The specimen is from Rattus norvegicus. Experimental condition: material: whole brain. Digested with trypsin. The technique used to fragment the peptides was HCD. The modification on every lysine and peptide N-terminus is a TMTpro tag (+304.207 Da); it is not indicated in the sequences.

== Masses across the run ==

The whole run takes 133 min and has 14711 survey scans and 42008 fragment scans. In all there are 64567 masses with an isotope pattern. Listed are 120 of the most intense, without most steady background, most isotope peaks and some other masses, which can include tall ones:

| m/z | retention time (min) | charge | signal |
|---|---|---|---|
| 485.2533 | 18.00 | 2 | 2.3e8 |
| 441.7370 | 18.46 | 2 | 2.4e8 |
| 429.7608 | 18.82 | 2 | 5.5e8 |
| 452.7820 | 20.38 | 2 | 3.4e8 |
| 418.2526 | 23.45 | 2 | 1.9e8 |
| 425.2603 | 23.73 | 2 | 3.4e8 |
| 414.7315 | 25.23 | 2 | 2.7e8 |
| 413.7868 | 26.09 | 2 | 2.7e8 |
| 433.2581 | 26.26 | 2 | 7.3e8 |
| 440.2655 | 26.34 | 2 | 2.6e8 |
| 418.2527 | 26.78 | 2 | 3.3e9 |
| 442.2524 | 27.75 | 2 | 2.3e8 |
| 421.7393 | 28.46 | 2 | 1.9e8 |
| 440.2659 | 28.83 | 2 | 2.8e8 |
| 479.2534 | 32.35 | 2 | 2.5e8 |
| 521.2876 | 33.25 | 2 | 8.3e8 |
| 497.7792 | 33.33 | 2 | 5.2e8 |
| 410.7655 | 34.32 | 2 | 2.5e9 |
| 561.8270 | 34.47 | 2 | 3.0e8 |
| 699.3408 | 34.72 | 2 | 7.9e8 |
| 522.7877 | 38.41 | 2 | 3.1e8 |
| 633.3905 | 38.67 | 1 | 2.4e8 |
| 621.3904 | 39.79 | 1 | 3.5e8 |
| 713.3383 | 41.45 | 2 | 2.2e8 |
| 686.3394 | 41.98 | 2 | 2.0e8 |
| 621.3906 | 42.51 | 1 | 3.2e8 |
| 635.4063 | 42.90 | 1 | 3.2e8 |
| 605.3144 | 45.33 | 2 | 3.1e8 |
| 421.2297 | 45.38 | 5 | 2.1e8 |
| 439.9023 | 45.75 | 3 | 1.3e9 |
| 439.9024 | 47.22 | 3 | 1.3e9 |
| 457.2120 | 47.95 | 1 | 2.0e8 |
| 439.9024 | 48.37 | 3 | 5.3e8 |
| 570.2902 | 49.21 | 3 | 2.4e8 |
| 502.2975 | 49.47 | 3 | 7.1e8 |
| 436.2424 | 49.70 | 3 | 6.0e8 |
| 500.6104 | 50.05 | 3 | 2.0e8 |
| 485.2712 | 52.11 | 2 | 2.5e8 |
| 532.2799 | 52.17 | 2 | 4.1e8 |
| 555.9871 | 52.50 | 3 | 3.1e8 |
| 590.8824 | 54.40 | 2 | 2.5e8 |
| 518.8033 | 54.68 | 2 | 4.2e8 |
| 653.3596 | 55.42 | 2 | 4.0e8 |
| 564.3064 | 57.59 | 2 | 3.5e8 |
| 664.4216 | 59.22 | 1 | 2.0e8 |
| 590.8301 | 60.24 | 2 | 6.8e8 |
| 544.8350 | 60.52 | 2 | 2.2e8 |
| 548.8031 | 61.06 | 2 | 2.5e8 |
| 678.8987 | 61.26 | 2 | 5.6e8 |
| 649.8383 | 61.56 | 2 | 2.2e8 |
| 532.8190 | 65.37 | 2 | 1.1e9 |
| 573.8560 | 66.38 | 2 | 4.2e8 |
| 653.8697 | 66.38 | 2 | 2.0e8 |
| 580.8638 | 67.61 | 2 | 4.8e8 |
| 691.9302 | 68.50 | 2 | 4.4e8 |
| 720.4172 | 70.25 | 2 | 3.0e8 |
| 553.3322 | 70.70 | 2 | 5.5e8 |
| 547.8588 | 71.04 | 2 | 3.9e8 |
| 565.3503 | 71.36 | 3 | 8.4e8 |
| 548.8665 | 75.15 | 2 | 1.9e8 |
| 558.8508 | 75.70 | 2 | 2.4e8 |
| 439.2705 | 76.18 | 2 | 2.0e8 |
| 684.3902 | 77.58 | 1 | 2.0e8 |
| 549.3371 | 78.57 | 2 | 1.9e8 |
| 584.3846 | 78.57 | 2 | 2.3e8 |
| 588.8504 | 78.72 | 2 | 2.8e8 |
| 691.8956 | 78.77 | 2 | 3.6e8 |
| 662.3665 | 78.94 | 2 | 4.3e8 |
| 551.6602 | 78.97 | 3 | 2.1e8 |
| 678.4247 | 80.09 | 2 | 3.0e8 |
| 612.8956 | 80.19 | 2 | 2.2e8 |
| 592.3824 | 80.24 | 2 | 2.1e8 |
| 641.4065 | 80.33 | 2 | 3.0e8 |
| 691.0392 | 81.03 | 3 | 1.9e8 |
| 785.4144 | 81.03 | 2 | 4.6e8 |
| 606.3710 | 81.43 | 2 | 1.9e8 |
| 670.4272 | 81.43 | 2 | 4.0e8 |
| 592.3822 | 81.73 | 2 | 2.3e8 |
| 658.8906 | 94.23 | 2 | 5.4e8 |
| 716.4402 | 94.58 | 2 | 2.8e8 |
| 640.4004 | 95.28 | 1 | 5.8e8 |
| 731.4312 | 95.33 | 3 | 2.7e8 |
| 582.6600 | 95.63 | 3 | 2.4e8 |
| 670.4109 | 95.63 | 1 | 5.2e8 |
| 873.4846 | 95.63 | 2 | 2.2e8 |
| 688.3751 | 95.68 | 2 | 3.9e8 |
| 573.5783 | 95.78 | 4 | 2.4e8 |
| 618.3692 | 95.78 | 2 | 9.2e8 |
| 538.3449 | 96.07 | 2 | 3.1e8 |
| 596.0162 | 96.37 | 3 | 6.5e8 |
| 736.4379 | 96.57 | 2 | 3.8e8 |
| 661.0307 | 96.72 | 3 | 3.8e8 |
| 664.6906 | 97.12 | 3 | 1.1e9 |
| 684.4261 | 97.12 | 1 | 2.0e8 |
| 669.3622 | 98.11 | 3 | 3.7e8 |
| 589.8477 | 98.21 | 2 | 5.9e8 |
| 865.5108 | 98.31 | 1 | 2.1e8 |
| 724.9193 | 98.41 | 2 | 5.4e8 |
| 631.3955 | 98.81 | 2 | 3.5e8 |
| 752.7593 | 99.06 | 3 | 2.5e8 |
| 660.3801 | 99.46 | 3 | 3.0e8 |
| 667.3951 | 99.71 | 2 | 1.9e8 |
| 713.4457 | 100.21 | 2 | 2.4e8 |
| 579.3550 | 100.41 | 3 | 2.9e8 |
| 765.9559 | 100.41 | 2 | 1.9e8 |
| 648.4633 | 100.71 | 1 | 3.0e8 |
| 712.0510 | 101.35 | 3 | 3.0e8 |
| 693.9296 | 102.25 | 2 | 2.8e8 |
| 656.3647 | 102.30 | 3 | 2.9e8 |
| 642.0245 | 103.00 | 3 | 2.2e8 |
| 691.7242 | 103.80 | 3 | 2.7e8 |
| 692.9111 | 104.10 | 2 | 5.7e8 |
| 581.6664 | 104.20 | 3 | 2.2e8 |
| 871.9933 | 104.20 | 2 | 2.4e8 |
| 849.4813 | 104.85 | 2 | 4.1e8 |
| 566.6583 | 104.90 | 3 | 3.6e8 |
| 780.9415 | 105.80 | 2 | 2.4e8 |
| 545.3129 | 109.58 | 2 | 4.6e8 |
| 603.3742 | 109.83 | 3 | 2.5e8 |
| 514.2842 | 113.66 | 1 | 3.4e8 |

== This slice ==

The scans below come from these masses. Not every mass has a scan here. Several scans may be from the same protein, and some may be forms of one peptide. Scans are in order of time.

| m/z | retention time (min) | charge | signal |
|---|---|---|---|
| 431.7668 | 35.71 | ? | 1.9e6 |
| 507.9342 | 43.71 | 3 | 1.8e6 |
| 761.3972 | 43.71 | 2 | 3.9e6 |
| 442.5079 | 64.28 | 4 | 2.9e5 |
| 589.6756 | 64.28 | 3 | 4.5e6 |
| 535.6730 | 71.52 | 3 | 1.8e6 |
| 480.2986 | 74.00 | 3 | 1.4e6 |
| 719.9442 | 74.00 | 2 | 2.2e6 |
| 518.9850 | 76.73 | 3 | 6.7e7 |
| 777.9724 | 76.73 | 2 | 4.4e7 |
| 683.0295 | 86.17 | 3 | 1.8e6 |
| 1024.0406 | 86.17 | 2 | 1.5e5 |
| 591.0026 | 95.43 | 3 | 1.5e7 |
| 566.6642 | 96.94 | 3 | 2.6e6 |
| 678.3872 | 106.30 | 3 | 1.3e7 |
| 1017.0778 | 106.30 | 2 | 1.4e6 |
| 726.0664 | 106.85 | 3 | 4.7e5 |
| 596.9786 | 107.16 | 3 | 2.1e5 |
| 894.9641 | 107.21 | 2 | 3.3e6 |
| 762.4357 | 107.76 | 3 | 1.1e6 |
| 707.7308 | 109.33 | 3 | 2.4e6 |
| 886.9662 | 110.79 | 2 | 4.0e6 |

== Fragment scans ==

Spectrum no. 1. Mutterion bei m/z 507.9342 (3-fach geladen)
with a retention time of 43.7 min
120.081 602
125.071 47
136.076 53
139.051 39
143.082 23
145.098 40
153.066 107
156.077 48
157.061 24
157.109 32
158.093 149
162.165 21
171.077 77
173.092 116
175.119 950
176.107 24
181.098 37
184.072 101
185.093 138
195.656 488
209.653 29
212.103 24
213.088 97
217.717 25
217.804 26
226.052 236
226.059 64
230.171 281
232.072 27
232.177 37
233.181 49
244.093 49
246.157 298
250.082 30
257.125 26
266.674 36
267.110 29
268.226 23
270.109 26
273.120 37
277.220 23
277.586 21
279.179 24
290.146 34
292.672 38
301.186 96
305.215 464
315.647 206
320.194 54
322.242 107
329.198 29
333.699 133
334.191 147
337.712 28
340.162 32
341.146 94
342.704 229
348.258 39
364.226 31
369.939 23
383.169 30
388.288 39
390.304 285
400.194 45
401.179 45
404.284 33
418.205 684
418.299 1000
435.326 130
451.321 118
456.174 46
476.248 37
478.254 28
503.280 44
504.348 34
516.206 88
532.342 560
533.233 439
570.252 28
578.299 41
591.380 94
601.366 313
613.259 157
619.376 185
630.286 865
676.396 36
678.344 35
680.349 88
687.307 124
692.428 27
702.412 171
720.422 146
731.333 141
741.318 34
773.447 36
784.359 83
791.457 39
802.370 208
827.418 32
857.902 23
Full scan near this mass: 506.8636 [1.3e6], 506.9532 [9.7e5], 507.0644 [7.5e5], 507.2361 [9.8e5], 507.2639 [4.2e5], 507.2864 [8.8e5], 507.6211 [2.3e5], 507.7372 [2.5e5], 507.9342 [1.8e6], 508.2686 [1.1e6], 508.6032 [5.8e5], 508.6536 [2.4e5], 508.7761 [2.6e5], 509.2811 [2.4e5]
Top hit: INSTATPDQDR (almost certain)
Peaks accounted for:
418.299 b1
175.119 y1
630.286 y5
418.205 y3
532.342 b2
305.215 tag ion
533.233 y4
601.366 b3-H2O
390.304 a1
802.370 y7
315.647 y5 2+
619.376 b3
702.412 b4-H2O
613.259 y5-NH3
158.093 y1-NH3
720.422 b4
731.333 y6
185.093 internal-PD-CO
173.092 internal-TA
213.088 internal-PD
591.380 a3
341.146 internal-PDQ
516.206 y4-NH3
784.359 y7-H2O
244.093 internal-DQ
456.174 internal-PDQD
400.194 y3-H2O
401.179 y3-NH3
145.098 internal-TA-CO
791.457 b5
273.120 y2-NH3
773.447 b5-H2O
290.146 y2
504.348 a2
157.109 y1-H2O
692.428 a4

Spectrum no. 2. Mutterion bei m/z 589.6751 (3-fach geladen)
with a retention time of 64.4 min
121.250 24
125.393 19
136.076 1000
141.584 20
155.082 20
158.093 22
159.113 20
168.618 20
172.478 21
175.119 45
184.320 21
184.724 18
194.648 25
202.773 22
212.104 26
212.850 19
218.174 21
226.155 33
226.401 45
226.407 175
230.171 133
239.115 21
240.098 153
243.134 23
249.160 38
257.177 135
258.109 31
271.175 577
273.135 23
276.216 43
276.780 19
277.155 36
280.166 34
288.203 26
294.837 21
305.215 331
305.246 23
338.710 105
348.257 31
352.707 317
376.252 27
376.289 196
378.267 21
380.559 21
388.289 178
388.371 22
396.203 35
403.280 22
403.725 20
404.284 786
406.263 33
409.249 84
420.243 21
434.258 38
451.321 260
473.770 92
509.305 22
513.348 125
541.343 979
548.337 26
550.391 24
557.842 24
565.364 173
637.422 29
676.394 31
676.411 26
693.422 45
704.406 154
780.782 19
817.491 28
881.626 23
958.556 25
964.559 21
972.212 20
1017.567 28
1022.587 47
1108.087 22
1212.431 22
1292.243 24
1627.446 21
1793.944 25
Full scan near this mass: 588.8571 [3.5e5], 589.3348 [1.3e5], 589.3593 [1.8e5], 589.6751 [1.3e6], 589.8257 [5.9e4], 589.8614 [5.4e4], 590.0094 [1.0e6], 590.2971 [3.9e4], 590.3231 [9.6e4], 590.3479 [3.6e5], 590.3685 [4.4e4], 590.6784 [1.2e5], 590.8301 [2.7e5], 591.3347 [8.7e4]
Top hit: VHYLEQQNK (almost certain)
Peaks accounted for:
136.076 imm. Y
541.343 b2
404.284 b1
271.175 b2 2+
305.215 tag ion
352.707 b3 2+
451.321 y1
376.289 a1
565.364 y2
704.406 b3
240.098 internal-EQ-H2O
513.348 a2
473.770 b5 2+
409.249 b4 2+
693.422 y3
249.160 internal-YL-CO
277.155 internal-YL
258.109 internal-EQ
676.394 y3-NH3
817.491 b4
676.411 a3
548.337 y2-NH3
243.134 internal-LE

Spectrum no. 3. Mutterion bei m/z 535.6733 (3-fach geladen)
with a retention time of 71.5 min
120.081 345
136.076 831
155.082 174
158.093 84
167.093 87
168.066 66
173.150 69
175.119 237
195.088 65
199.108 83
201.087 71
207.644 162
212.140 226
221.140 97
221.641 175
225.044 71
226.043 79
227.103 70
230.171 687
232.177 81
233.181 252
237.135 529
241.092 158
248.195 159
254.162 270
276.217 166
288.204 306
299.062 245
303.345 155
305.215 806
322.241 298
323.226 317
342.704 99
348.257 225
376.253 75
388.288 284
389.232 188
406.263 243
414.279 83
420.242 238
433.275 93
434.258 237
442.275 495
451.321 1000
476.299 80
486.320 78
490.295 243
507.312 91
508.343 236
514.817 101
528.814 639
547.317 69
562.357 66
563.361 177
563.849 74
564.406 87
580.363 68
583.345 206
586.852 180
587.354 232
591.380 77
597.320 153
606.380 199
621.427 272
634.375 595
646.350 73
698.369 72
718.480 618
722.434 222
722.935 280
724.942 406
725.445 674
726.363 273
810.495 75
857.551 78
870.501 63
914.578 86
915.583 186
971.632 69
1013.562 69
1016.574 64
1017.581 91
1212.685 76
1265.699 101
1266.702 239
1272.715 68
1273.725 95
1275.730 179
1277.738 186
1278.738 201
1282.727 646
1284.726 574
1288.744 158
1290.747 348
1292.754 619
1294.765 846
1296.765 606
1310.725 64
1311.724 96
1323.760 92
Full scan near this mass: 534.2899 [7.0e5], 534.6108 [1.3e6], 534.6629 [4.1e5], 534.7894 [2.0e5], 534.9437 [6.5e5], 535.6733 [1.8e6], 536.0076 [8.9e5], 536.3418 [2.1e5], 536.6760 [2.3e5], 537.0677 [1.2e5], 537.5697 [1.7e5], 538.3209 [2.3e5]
Top hit: TEVPRPGLK (more likely than not)
Peaks accounted for:
451.321 y1
305.215 tag ion
718.480 y4
634.375 b3
621.427 y3
406.263 b1
606.380 a3
507.312 a2
564.406 y2
857.551 y5-NH3
486.320 y6 2+
971.632 y6
870.501 b5-NH3

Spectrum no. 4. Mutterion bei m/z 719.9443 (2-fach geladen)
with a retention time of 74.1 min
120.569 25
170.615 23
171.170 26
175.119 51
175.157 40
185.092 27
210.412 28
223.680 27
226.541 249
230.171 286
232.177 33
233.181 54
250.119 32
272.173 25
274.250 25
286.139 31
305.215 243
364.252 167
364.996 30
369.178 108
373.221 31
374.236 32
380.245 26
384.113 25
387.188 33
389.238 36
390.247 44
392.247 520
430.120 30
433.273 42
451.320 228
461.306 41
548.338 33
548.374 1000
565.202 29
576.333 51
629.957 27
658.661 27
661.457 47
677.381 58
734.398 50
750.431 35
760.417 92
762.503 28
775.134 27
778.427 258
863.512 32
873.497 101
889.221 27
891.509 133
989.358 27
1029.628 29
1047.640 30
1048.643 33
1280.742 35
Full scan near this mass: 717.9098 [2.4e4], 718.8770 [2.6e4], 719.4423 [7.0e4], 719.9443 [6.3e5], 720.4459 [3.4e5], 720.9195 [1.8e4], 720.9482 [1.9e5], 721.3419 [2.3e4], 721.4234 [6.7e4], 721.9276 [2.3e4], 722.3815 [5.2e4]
Top hit: SPSTTLPK (highly likely)
Peaks accounted for:
548.374 y2
392.247 b1
778.427 b5
305.215 tag ion
451.320 y1
364.252 a1
891.509 b6
873.497 b6-H2O
760.417 b5-H2O
677.381 b4
576.333 b3
661.457 y3
461.306 a2
750.431 a5
548.338 a3
1048.643 y7 13C
387.188 internal-PSTT
863.512 a6
286.139 internal-PST
1047.640 y7
1029.628 y7-H2O
762.503 y4
185.092 internal-PS

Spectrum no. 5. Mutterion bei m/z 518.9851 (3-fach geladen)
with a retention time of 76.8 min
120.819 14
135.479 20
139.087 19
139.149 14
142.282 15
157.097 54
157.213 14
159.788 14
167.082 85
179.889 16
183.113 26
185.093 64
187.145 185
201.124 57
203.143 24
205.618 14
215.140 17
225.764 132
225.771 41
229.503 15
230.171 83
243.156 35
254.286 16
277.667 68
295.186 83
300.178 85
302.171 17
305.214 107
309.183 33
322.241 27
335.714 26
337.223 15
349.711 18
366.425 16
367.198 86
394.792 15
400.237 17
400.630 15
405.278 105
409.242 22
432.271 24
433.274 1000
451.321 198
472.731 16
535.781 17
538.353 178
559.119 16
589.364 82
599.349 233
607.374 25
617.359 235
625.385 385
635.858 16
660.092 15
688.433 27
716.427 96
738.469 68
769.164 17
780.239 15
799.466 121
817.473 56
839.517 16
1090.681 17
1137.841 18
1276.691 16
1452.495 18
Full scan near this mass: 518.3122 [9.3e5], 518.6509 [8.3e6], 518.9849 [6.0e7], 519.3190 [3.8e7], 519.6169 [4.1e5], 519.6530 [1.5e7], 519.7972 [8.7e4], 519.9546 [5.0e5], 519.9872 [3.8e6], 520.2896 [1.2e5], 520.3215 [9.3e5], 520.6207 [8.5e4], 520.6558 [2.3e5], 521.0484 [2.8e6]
Top hit: QPSVTISSK (almost certain)
Peaks accounted for:
433.274 b1
625.385 y3
617.359 b3
599.349 b3-H2O
451.321 y1
187.145 internal-TI-CO
538.353 y2
799.466 b5-H2O
305.214 tag ion
405.278 a1
716.427 b4
167.082 internal-PS-H2O
589.364 a3
738.469 y4
185.093 internal-PS
201.124 internal-VT
817.473 b5
157.097 internal-PS-CO
688.433 a4
183.113 internal-VT-H2O
607.374 y3-H2O
215.140 internal-TI
302.171 internal-TIS
839.517 y5

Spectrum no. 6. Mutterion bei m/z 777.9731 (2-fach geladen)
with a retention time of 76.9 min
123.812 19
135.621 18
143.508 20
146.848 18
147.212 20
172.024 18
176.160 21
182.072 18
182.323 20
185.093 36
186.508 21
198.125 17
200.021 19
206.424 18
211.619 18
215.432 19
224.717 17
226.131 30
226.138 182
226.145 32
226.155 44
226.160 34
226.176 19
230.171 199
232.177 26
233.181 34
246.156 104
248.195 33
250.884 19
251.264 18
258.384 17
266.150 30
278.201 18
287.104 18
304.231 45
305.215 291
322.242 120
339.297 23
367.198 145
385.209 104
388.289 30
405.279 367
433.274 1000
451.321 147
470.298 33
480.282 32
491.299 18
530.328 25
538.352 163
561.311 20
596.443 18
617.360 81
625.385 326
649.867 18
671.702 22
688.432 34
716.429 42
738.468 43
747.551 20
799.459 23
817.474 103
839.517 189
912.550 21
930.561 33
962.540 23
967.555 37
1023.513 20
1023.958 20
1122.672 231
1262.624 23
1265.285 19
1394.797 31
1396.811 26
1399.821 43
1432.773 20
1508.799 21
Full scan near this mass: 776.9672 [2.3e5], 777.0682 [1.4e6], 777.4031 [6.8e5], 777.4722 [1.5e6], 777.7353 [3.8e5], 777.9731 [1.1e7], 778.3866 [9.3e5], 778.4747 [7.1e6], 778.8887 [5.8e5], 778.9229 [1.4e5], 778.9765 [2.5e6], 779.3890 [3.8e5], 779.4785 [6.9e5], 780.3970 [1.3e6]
The same neutral mass as scan 5, in a different charge state and at about the same time. Recurring here: scan 5's b3, b4, b5, y1, y2, y3, y4 and y5.
Top hit: QPSVTISSK (almost certain)
Peaks accounted for:
433.274 b1
405.279 a1
625.385 y3
305.215 tag ion
1122.672 y8
839.517 y5
538.352 y2
451.321 y1
385.209 internal-PSVT
817.474 b5
617.360 b3
738.468 y4
716.429 b4
185.093 internal-PS
688.432 a4
930.561 b6
530.328 b2
799.459 b5-H2O
912.550 b6-H2O

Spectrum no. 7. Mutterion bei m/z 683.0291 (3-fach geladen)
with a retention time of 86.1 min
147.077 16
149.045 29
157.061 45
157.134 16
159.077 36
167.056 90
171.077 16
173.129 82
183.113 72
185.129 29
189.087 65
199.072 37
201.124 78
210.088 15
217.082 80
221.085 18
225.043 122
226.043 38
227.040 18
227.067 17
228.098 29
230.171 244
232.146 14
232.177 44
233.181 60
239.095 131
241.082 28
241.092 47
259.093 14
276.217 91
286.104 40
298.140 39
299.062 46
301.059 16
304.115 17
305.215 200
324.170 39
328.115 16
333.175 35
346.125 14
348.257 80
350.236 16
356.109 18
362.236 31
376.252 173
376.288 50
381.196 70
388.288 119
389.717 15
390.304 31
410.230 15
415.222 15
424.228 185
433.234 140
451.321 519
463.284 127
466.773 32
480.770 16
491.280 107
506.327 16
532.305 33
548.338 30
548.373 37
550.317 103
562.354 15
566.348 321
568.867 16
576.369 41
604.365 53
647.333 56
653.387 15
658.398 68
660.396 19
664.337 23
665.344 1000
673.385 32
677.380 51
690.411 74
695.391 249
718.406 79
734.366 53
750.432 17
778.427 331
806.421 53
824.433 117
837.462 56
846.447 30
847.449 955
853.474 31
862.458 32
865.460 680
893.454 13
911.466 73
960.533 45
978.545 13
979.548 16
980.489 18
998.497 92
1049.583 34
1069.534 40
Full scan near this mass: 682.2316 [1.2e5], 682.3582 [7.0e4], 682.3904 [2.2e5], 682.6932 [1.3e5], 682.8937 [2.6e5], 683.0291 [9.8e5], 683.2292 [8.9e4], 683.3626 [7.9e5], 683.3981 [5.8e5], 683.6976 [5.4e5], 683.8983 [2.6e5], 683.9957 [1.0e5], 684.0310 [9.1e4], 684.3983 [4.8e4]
Top hit: ASSDLSIASSEEDK (almost certain)
Peaks accounted for:
665.344 b4
847.449 b6-H2O
865.460 b6
451.321 y1
778.427 b5
566.348 y2
695.391 y3
305.215 tag ion
376.252 b1
463.284 b2
824.433 y4
550.317 b3
998.497 y6
173.129 internal-LS-CO
217.082 internal-SE
348.257 a1
201.124 internal-LS
911.466 y5
183.113 internal-LS-H2O
189.087 internal-SE-CO
647.333 b4-H2O
837.462 a6
806.421 y4-H2O
677.380 y3-H2O
960.533 b7-H2O
286.104 internal-SSE-H2O
1069.534 y7
199.072 internal-SE-H2O
159.077 internal-AS
1049.583 b8
532.305 b3-H2O
548.338 y2-H2O
185.129 internal-IA
241.082 internal-EE-H2O
980.489 y6-H2O
304.115 internal-SSE
750.432 a5
979.548 b7 13C
157.134 internal-IA-CO
328.115 internal-SEE-H2O
259.093 internal-EE
346.125 internal-SEE
978.545 b7
893.454 y5-H2O

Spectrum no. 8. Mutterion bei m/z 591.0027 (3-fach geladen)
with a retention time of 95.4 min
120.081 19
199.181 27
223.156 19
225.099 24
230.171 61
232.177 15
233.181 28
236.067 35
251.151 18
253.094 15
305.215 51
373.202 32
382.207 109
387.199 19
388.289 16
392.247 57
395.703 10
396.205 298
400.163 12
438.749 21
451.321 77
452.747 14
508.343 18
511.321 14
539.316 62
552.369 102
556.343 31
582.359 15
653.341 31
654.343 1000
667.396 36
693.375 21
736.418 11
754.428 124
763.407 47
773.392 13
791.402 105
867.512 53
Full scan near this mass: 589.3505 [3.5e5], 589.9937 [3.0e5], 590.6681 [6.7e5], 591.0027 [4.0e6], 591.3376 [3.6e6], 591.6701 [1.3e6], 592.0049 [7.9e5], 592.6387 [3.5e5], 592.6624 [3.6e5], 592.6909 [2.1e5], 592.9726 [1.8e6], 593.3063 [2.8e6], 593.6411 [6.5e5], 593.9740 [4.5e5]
Top hit: SFDHLISDTK (almost certain)
Peaks accounted for:
654.343 b3
396.205 b4 2+
754.428 y4
791.402 b4
552.369 y2
451.321 y1
539.316 b2
392.247 b1
867.512 y5
305.215 tag ion
763.407 a4
667.396 y3
225.099 internal-DH-CO
387.199 b4-H2O 2+
223.156 internal-HL-CO
120.081 imm. F
251.151 internal-HL
253.094 internal-DH
452.747 b5 2+
511.321 a2
773.392 b4-H2O
400.163 internal-FDH
736.418 y4-H2O

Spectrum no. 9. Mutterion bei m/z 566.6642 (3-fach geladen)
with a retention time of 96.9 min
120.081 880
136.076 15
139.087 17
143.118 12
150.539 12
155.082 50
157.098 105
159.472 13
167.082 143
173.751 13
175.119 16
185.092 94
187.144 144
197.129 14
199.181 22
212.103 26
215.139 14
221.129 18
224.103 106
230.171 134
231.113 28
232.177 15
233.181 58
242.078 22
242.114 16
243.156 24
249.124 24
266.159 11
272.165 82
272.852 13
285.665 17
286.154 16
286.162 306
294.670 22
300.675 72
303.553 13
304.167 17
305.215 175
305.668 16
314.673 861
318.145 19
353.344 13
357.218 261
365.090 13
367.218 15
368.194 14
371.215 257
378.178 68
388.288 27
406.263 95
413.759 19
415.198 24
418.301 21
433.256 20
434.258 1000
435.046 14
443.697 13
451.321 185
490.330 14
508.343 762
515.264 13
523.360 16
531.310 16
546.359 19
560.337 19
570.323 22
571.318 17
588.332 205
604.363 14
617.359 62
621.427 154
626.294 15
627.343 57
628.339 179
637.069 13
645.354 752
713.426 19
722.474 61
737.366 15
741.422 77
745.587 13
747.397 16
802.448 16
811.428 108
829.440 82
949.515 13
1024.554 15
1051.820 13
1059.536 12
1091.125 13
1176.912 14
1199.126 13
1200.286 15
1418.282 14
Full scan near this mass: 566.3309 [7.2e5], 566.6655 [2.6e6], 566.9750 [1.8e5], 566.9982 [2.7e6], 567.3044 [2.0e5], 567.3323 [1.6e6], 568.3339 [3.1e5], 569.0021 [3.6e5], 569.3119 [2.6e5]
Top hit: EPGGPSFTIGK (almost certain)
Peaks accounted for:
434.258 b1
120.081 imm. F
508.343 y2
645.354 b4
588.332 b3
451.321 y1
305.215 tag ion
621.427 y3
187.144 internal-TI-CO
167.082 internal-PS-H2O
811.428 b6-H2O
224.103 internal-GPS-H2O
157.098 internal-PS-CO
406.263 a1
185.092 internal-PS
829.440 b6
617.359 a4
722.474 y4
627.343 b4-H2O
155.082 internal-PG
231.113 internal-FT-H2O
212.103 internal-PGG
249.124 internal-FT
570.323 b3-H2O
560.337 a3
221.129 internal-FT-CO
242.114 internal-GPS
531.310 b2
215.139 internal-TI
197.129 internal-TI-H2O
490.330 y2-H2O
1059.536 b8-H2O

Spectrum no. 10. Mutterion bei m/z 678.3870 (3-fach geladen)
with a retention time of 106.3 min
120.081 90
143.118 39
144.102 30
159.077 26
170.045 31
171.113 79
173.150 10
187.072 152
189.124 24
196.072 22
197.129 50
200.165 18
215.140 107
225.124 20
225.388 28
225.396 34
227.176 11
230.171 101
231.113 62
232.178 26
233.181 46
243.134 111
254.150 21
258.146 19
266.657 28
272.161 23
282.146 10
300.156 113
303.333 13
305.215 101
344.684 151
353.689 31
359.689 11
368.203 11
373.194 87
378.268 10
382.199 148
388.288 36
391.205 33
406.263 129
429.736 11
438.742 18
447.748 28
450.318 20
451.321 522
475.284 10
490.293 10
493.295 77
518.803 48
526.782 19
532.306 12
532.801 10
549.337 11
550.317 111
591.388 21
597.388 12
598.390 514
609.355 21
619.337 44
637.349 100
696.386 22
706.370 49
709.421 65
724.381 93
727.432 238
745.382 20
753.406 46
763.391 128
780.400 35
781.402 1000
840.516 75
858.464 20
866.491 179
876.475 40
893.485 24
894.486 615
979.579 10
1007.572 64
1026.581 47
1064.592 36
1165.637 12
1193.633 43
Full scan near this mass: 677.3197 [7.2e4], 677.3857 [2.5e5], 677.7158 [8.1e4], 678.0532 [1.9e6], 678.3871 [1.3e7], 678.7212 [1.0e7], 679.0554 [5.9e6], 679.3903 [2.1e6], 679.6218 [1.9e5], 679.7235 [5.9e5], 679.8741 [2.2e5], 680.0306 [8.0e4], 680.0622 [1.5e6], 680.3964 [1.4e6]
Top hit: TSGSSGLLGELEFK (almost certain)
Peaks accounted for:
781.402 b6
894.486 b7
451.321 y1
598.390 y2
727.432 y3
866.491 a7
187.072 internal-GE
406.263 b1
763.391 b6-H2O
300.156 internal-LGE
243.134 internal-EL
550.317 b3
215.140 internal-EL-CO
305.215 tag ion
637.349 b4
724.381 b5
120.081 imm. F
171.113 internal-GL
493.295 b2
840.516 y4
709.421 y3-H2O
1007.572 b8
706.370 b5-H2O
1026.581 y6
753.406 a6
619.337 b4-H2O
1193.633 b10
876.475 b7-H2O
143.118 internal-GL-CO
1064.592 b9
159.077 internal-GE-CO
696.386 a5
609.355 a4
225.124 internal-EL-H2O
258.146 internal-SGL
532.306 b3-H2O
1165.637 a10
227.176 internal-LL
979.579 a8
378.268 a1
475.284 b2-H2O
282.146 internal-LGE-H2O

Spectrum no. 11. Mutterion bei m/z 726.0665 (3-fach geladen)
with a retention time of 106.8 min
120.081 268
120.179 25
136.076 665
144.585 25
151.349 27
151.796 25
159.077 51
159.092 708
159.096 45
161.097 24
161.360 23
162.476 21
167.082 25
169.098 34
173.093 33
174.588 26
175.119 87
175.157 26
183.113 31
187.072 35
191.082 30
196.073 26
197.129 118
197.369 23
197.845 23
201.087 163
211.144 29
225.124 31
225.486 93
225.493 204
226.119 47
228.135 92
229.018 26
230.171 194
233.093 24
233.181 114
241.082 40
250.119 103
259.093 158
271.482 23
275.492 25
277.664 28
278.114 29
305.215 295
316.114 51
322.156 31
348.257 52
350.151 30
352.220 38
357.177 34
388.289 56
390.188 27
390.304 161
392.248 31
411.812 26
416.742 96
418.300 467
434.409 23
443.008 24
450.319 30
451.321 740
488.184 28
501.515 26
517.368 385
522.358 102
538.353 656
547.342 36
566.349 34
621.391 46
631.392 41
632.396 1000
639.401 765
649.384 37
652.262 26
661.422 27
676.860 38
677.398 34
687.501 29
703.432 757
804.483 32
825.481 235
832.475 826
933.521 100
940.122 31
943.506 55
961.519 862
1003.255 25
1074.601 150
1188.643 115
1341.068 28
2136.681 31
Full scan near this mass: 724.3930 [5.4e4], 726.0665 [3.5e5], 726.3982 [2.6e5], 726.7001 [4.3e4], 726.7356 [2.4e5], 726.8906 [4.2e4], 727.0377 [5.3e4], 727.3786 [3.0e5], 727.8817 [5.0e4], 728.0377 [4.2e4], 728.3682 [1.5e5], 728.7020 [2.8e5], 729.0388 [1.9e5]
Top hit: LVDAEELNYWTSK (almost certain)
Peaks accounted for:
632.396 b3
961.519 b6
832.475 b5
639.401 y3
703.432 b4
451.321 y1
159.092 imm. W
136.076 imm. Y
538.353 y2
418.300 b1
517.368 b2
305.215 tag ion
825.481 y4
201.087 internal-AE
390.304 a1
259.093 internal-EE
1074.601 b7
1188.643 b8
250.119 internal-NY-CO
933.521 a6
228.135 internal-LN
943.506 b6-H2O
159.077 internal-DA-CO
316.114 internal-DAE
621.391 y3-H2O
241.082 internal-EE-H2O
187.072 internal-DA
357.177 internal-ELN
173.093 internal-AE-CO
804.483 a5
322.156 internal-YW-CO
350.151 internal-YW
278.114 internal-NY

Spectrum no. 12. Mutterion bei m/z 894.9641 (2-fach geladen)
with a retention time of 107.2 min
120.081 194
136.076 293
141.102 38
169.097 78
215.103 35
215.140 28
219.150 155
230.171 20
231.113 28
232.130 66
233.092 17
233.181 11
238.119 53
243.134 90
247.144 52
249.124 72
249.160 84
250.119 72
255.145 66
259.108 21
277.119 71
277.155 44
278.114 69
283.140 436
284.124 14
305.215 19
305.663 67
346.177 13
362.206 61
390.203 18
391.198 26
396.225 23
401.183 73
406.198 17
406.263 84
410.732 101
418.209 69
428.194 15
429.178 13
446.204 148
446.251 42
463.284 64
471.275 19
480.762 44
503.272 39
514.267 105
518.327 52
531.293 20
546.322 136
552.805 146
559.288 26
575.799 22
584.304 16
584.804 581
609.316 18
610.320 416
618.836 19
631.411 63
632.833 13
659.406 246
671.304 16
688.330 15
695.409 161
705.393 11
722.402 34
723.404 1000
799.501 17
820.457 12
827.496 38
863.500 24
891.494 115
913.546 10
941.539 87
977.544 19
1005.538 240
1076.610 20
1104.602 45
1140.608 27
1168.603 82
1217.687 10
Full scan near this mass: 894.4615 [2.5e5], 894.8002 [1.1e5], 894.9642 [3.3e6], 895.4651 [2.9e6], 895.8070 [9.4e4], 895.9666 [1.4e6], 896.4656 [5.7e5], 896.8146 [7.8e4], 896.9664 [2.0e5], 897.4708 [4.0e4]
Top hit: TGM[+15.9949]LPANYIEFVN (almost certain)
Peaks accounted for:
723.404 b4
283.140 internal-PAN
610.320 b3
136.076 imm. Y
659.406 b4-CH4SO
1005.538 b7
120.081 imm. F
695.409 a4
446.204 internal-PANY
546.322 b3-CH4SO
891.494 b6
941.539 b7-CH4SO
406.263 b1
1168.603 b8
232.130 y2
463.284 b2
1104.602 b8-CH4SO
827.496 b6-CH4SO
215.103 y2-NH3
1140.608 a8
391.198 internal-NYI
559.288 internal-PANYI
863.500 a6
396.225 internal-LPAN
305.215 tag ion
977.544 a7
390.203 internal-IEF
406.198 internal-YIE
688.330 internal-PANYIE
820.457 b5
705.393 b4-H2O
1217.687 b9-CH4SO

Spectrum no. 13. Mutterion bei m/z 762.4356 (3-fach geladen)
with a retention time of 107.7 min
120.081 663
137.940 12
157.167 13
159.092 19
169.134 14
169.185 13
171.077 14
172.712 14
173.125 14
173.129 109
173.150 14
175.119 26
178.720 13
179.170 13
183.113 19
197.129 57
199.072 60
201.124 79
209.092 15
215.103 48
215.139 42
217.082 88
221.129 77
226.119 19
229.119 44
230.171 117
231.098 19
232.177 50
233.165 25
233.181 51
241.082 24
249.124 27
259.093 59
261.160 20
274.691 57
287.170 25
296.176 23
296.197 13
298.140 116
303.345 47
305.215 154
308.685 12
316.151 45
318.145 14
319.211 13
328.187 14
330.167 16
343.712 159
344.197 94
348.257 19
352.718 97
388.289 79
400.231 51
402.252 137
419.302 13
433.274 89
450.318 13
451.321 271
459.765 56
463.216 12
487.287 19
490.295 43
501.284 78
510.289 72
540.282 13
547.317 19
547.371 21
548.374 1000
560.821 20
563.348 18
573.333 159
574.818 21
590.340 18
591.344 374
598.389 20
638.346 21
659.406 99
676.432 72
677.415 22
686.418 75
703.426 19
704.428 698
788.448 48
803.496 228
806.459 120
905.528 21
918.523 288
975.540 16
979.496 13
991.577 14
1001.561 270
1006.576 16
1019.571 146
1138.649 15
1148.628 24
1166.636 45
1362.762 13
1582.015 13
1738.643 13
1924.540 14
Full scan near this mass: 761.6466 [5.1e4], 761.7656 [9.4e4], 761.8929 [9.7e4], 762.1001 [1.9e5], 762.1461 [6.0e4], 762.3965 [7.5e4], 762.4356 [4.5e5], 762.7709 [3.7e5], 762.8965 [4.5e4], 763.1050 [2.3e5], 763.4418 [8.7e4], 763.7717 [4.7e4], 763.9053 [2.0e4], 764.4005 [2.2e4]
Top hit: QGTIVDTFLTVEEPK (almost certain)
Peaks accounted for:
548.374 y2
704.428 b4
120.081 imm. F
591.344 b3
918.523 b6
451.321 y1
1001.561 b7-H2O
803.496 b5
573.333 b3-H2O
305.215 tag ion
1019.571 b7
806.459 y4
298.140 internal-VDT-H2O
173.129 internal-TV-CO
659.406 y3-H2O
433.274 b1
217.082 internal-DT
201.124 internal-TV
221.129 internal-TF-CO
686.418 b4-H2O
676.432 a4
199.072 internal-DT-H2O
259.093 internal-EE
197.129 internal-TI-H2O
274.691 y2 2+
215.103 internal-VD
788.448 y4-H2O
1166.636 b8
316.151 internal-VDT
229.119 internal-VE
490.295 b2
215.139 internal-TI
249.124 internal-TF
233.165 internal-FL-CO
1148.628 b8-H2O
241.082 internal-EE-H2O
677.415 y3
905.528 y5
261.160 internal-FL
231.098 internal-EE-CO
183.113 internal-TV-H2O
563.348 a3
1006.576 y6
330.167 internal-TVE
1138.649 a8
328.187 internal-IVD
991.577 a7
1362.762 b10-H2O
463.216 internal-VDTF

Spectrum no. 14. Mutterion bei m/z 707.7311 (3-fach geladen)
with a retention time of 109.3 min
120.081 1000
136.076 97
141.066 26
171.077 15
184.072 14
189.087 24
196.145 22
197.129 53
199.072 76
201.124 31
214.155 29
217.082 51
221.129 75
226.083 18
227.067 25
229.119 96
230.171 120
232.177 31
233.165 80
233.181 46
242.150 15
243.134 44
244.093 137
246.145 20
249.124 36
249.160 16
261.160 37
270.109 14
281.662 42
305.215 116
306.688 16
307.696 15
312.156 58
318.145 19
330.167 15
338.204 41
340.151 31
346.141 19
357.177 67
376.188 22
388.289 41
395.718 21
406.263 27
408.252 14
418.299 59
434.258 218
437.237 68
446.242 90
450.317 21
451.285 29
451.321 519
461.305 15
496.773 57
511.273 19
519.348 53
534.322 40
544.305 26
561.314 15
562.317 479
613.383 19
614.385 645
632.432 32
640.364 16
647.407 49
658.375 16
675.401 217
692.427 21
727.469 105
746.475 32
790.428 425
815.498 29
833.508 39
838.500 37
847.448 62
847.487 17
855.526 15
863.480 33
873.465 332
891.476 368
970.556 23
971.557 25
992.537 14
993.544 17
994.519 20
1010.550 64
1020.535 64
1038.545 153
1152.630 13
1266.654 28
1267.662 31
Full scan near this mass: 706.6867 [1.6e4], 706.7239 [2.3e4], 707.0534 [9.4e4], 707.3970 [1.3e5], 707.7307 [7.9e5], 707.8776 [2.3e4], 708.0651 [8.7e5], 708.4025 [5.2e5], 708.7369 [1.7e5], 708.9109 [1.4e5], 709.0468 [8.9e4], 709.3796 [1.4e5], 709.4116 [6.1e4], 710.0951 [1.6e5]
Top hit: EQLDTFIDQLYK (almost certain)
Peaks accounted for:
120.081 imm. F
614.385 y2
451.321 y1
562.317 b2
790.428 b4
891.476 b5
873.465 b5-H2O
434.258 b1
675.401 b3
1038.545 b6
244.093 internal-DQ
305.215 tag ion
727.469 y3
136.076 imm. Y
229.119 internal-LD
233.165 internal-FI-CO
199.072 internal-DT-H2O
221.129 internal-TF-CO
357.177 internal-QLD
1010.550 a6
1020.535 b6-H2O
312.156 internal-LDT-H2O
217.082 internal-DT
647.407 a3
534.322 a2
838.500 y4-NH3
261.160 internal-FI
249.124 internal-TF
863.480 a5
201.124 internal-LD-CO
1267.662 b8 13C
214.155 internal-QL-CO
1266.654 b8
406.263 a1
544.305 b2-H2O
971.557 y5 13C
189.087 internal-DT-CO
970.556 y5
376.188 internal-FID
658.375 b3-NH3
855.526 y4
307.696 y2 2+
242.150 internal-QL
330.167 internal-LDT

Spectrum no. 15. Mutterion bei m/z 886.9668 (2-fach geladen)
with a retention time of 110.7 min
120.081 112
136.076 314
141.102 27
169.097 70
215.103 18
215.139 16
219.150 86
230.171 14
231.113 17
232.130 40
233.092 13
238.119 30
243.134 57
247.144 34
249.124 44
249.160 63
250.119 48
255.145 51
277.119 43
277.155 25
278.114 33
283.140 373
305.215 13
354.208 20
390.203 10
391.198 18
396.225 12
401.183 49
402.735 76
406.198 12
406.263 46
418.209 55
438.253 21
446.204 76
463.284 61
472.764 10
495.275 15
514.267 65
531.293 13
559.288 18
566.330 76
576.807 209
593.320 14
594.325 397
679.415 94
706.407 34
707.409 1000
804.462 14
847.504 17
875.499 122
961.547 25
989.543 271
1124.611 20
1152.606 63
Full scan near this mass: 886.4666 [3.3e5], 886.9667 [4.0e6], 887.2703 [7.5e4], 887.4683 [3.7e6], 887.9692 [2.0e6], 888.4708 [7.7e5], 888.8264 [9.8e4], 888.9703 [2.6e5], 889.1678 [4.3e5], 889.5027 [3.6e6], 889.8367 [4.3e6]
Relative to scan 12, this peptide measures about 15.99 Da lighter. Recurring here: scan 12's b1, b2 and y2. Moved by the same mass: scan 12's b3 to 594.325, b4 to 707.409, b5 to 804.462, b6 to 875.499, b7 to 989.543.
Top hit: TGMLPANYIEFVN (almost certain)
Peaks accounted for:
707.409 b4
594.325 b3
283.140 internal-PAN
136.076 imm. Y
989.543 b7
875.499 b6
120.081 imm. F
679.415 a4
219.150 internal-FV-CO
566.330 a3
446.204 internal-PANY
169.097 internal-PA
249.160 internal-YI-CO
1152.606 b8
463.284 b2
243.134 internal-IE
250.119 internal-NY-CO
406.263 b1
249.124 internal-EF-CO
277.119 internal-EF
232.130 y2
247.144 internal-FV
278.114 internal-NY
141.102 internal-PA-CO
961.547 a7
277.155 internal-YI
1124.611 a8
215.103 y2-NH3
391.198 internal-NYI
559.288 internal-PANYI
847.504 a6
215.139 internal-IE-CO
804.462 b5
305.215 tag ion
396.225 internal-LPAN
406.198 internal-YIE
390.203 internal-IEF

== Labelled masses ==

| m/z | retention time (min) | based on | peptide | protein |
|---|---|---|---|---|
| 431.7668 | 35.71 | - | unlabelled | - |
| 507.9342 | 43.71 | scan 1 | INSTATPDQDR | Slk |
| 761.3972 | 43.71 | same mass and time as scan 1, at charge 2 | INSTATPDQDR | Slk |
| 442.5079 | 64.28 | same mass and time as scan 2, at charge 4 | VHYLEQQNK | Nefm |
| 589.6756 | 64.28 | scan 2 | VHYLEQQNK | Nefm |
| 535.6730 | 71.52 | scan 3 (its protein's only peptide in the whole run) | TEVPRPGLK (uncertain) | Vcan, if the peptide is right (rests on one peptide) |
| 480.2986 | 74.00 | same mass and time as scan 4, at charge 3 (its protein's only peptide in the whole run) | SPSTTLPK | Map4 (rests on one peptide) |
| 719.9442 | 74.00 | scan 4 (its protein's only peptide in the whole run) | SPSTTLPK | Map4 (rests on one peptide) |
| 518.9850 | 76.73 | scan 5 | QPSVTISSK | Nefm |
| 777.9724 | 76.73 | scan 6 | QPSVTISSK | Nefm |
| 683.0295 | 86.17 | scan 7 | ASSDLSIASSEEDK | Slk |
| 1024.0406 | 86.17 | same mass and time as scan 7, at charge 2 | ASSDLSIASSEEDK | Slk |
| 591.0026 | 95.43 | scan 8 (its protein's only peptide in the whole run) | SFDHLISDTK | Nf1 (rests on one peptide) |
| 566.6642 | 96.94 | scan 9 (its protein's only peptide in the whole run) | EPGGPSFTIGK | Grin2b (rests on one peptide) |
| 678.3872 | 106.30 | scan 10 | TSGSSGLLGELEFK | Arfgef3 |
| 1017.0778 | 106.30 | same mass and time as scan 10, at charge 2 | TSGSSGLLGELEFK | Arfgef3 |
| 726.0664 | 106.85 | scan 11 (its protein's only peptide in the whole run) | LVDAEELNYWTSK | Acsl6 (rests on one peptide) |
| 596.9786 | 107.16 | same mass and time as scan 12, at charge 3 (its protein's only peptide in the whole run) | TGM[+15.9949]LPANYIEFVN | Nebl (rests on one peptide) |
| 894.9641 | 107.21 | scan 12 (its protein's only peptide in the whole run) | TGM[+15.9949]LPANYIEFVN | Nebl (rests on one peptide) |
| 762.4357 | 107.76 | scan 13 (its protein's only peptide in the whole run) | QGTIVDTFLTVEEPK | Dbndd1 (rests on one peptide) |
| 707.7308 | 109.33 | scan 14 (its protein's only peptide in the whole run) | EQLDTFIDQLYK | Smyd5 (rests on one peptide) |
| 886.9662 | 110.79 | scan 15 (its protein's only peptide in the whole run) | TGMLPANYIEFVN | Nebl (rests on one peptide) |

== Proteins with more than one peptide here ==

- Scans 1 and 7: 2 peptides of STE20-like serine/threonine-protein kinase (Slk, O08815). These scans cover residues 339-352 and 1060-1070 of its 1206 residues.
- Scans 2, 5 and 6: 2 peptides of Neurofilament medium polypeptide (Nefm, P12839). These scans cover residues 118-126 and 427-435 of its 846 residues.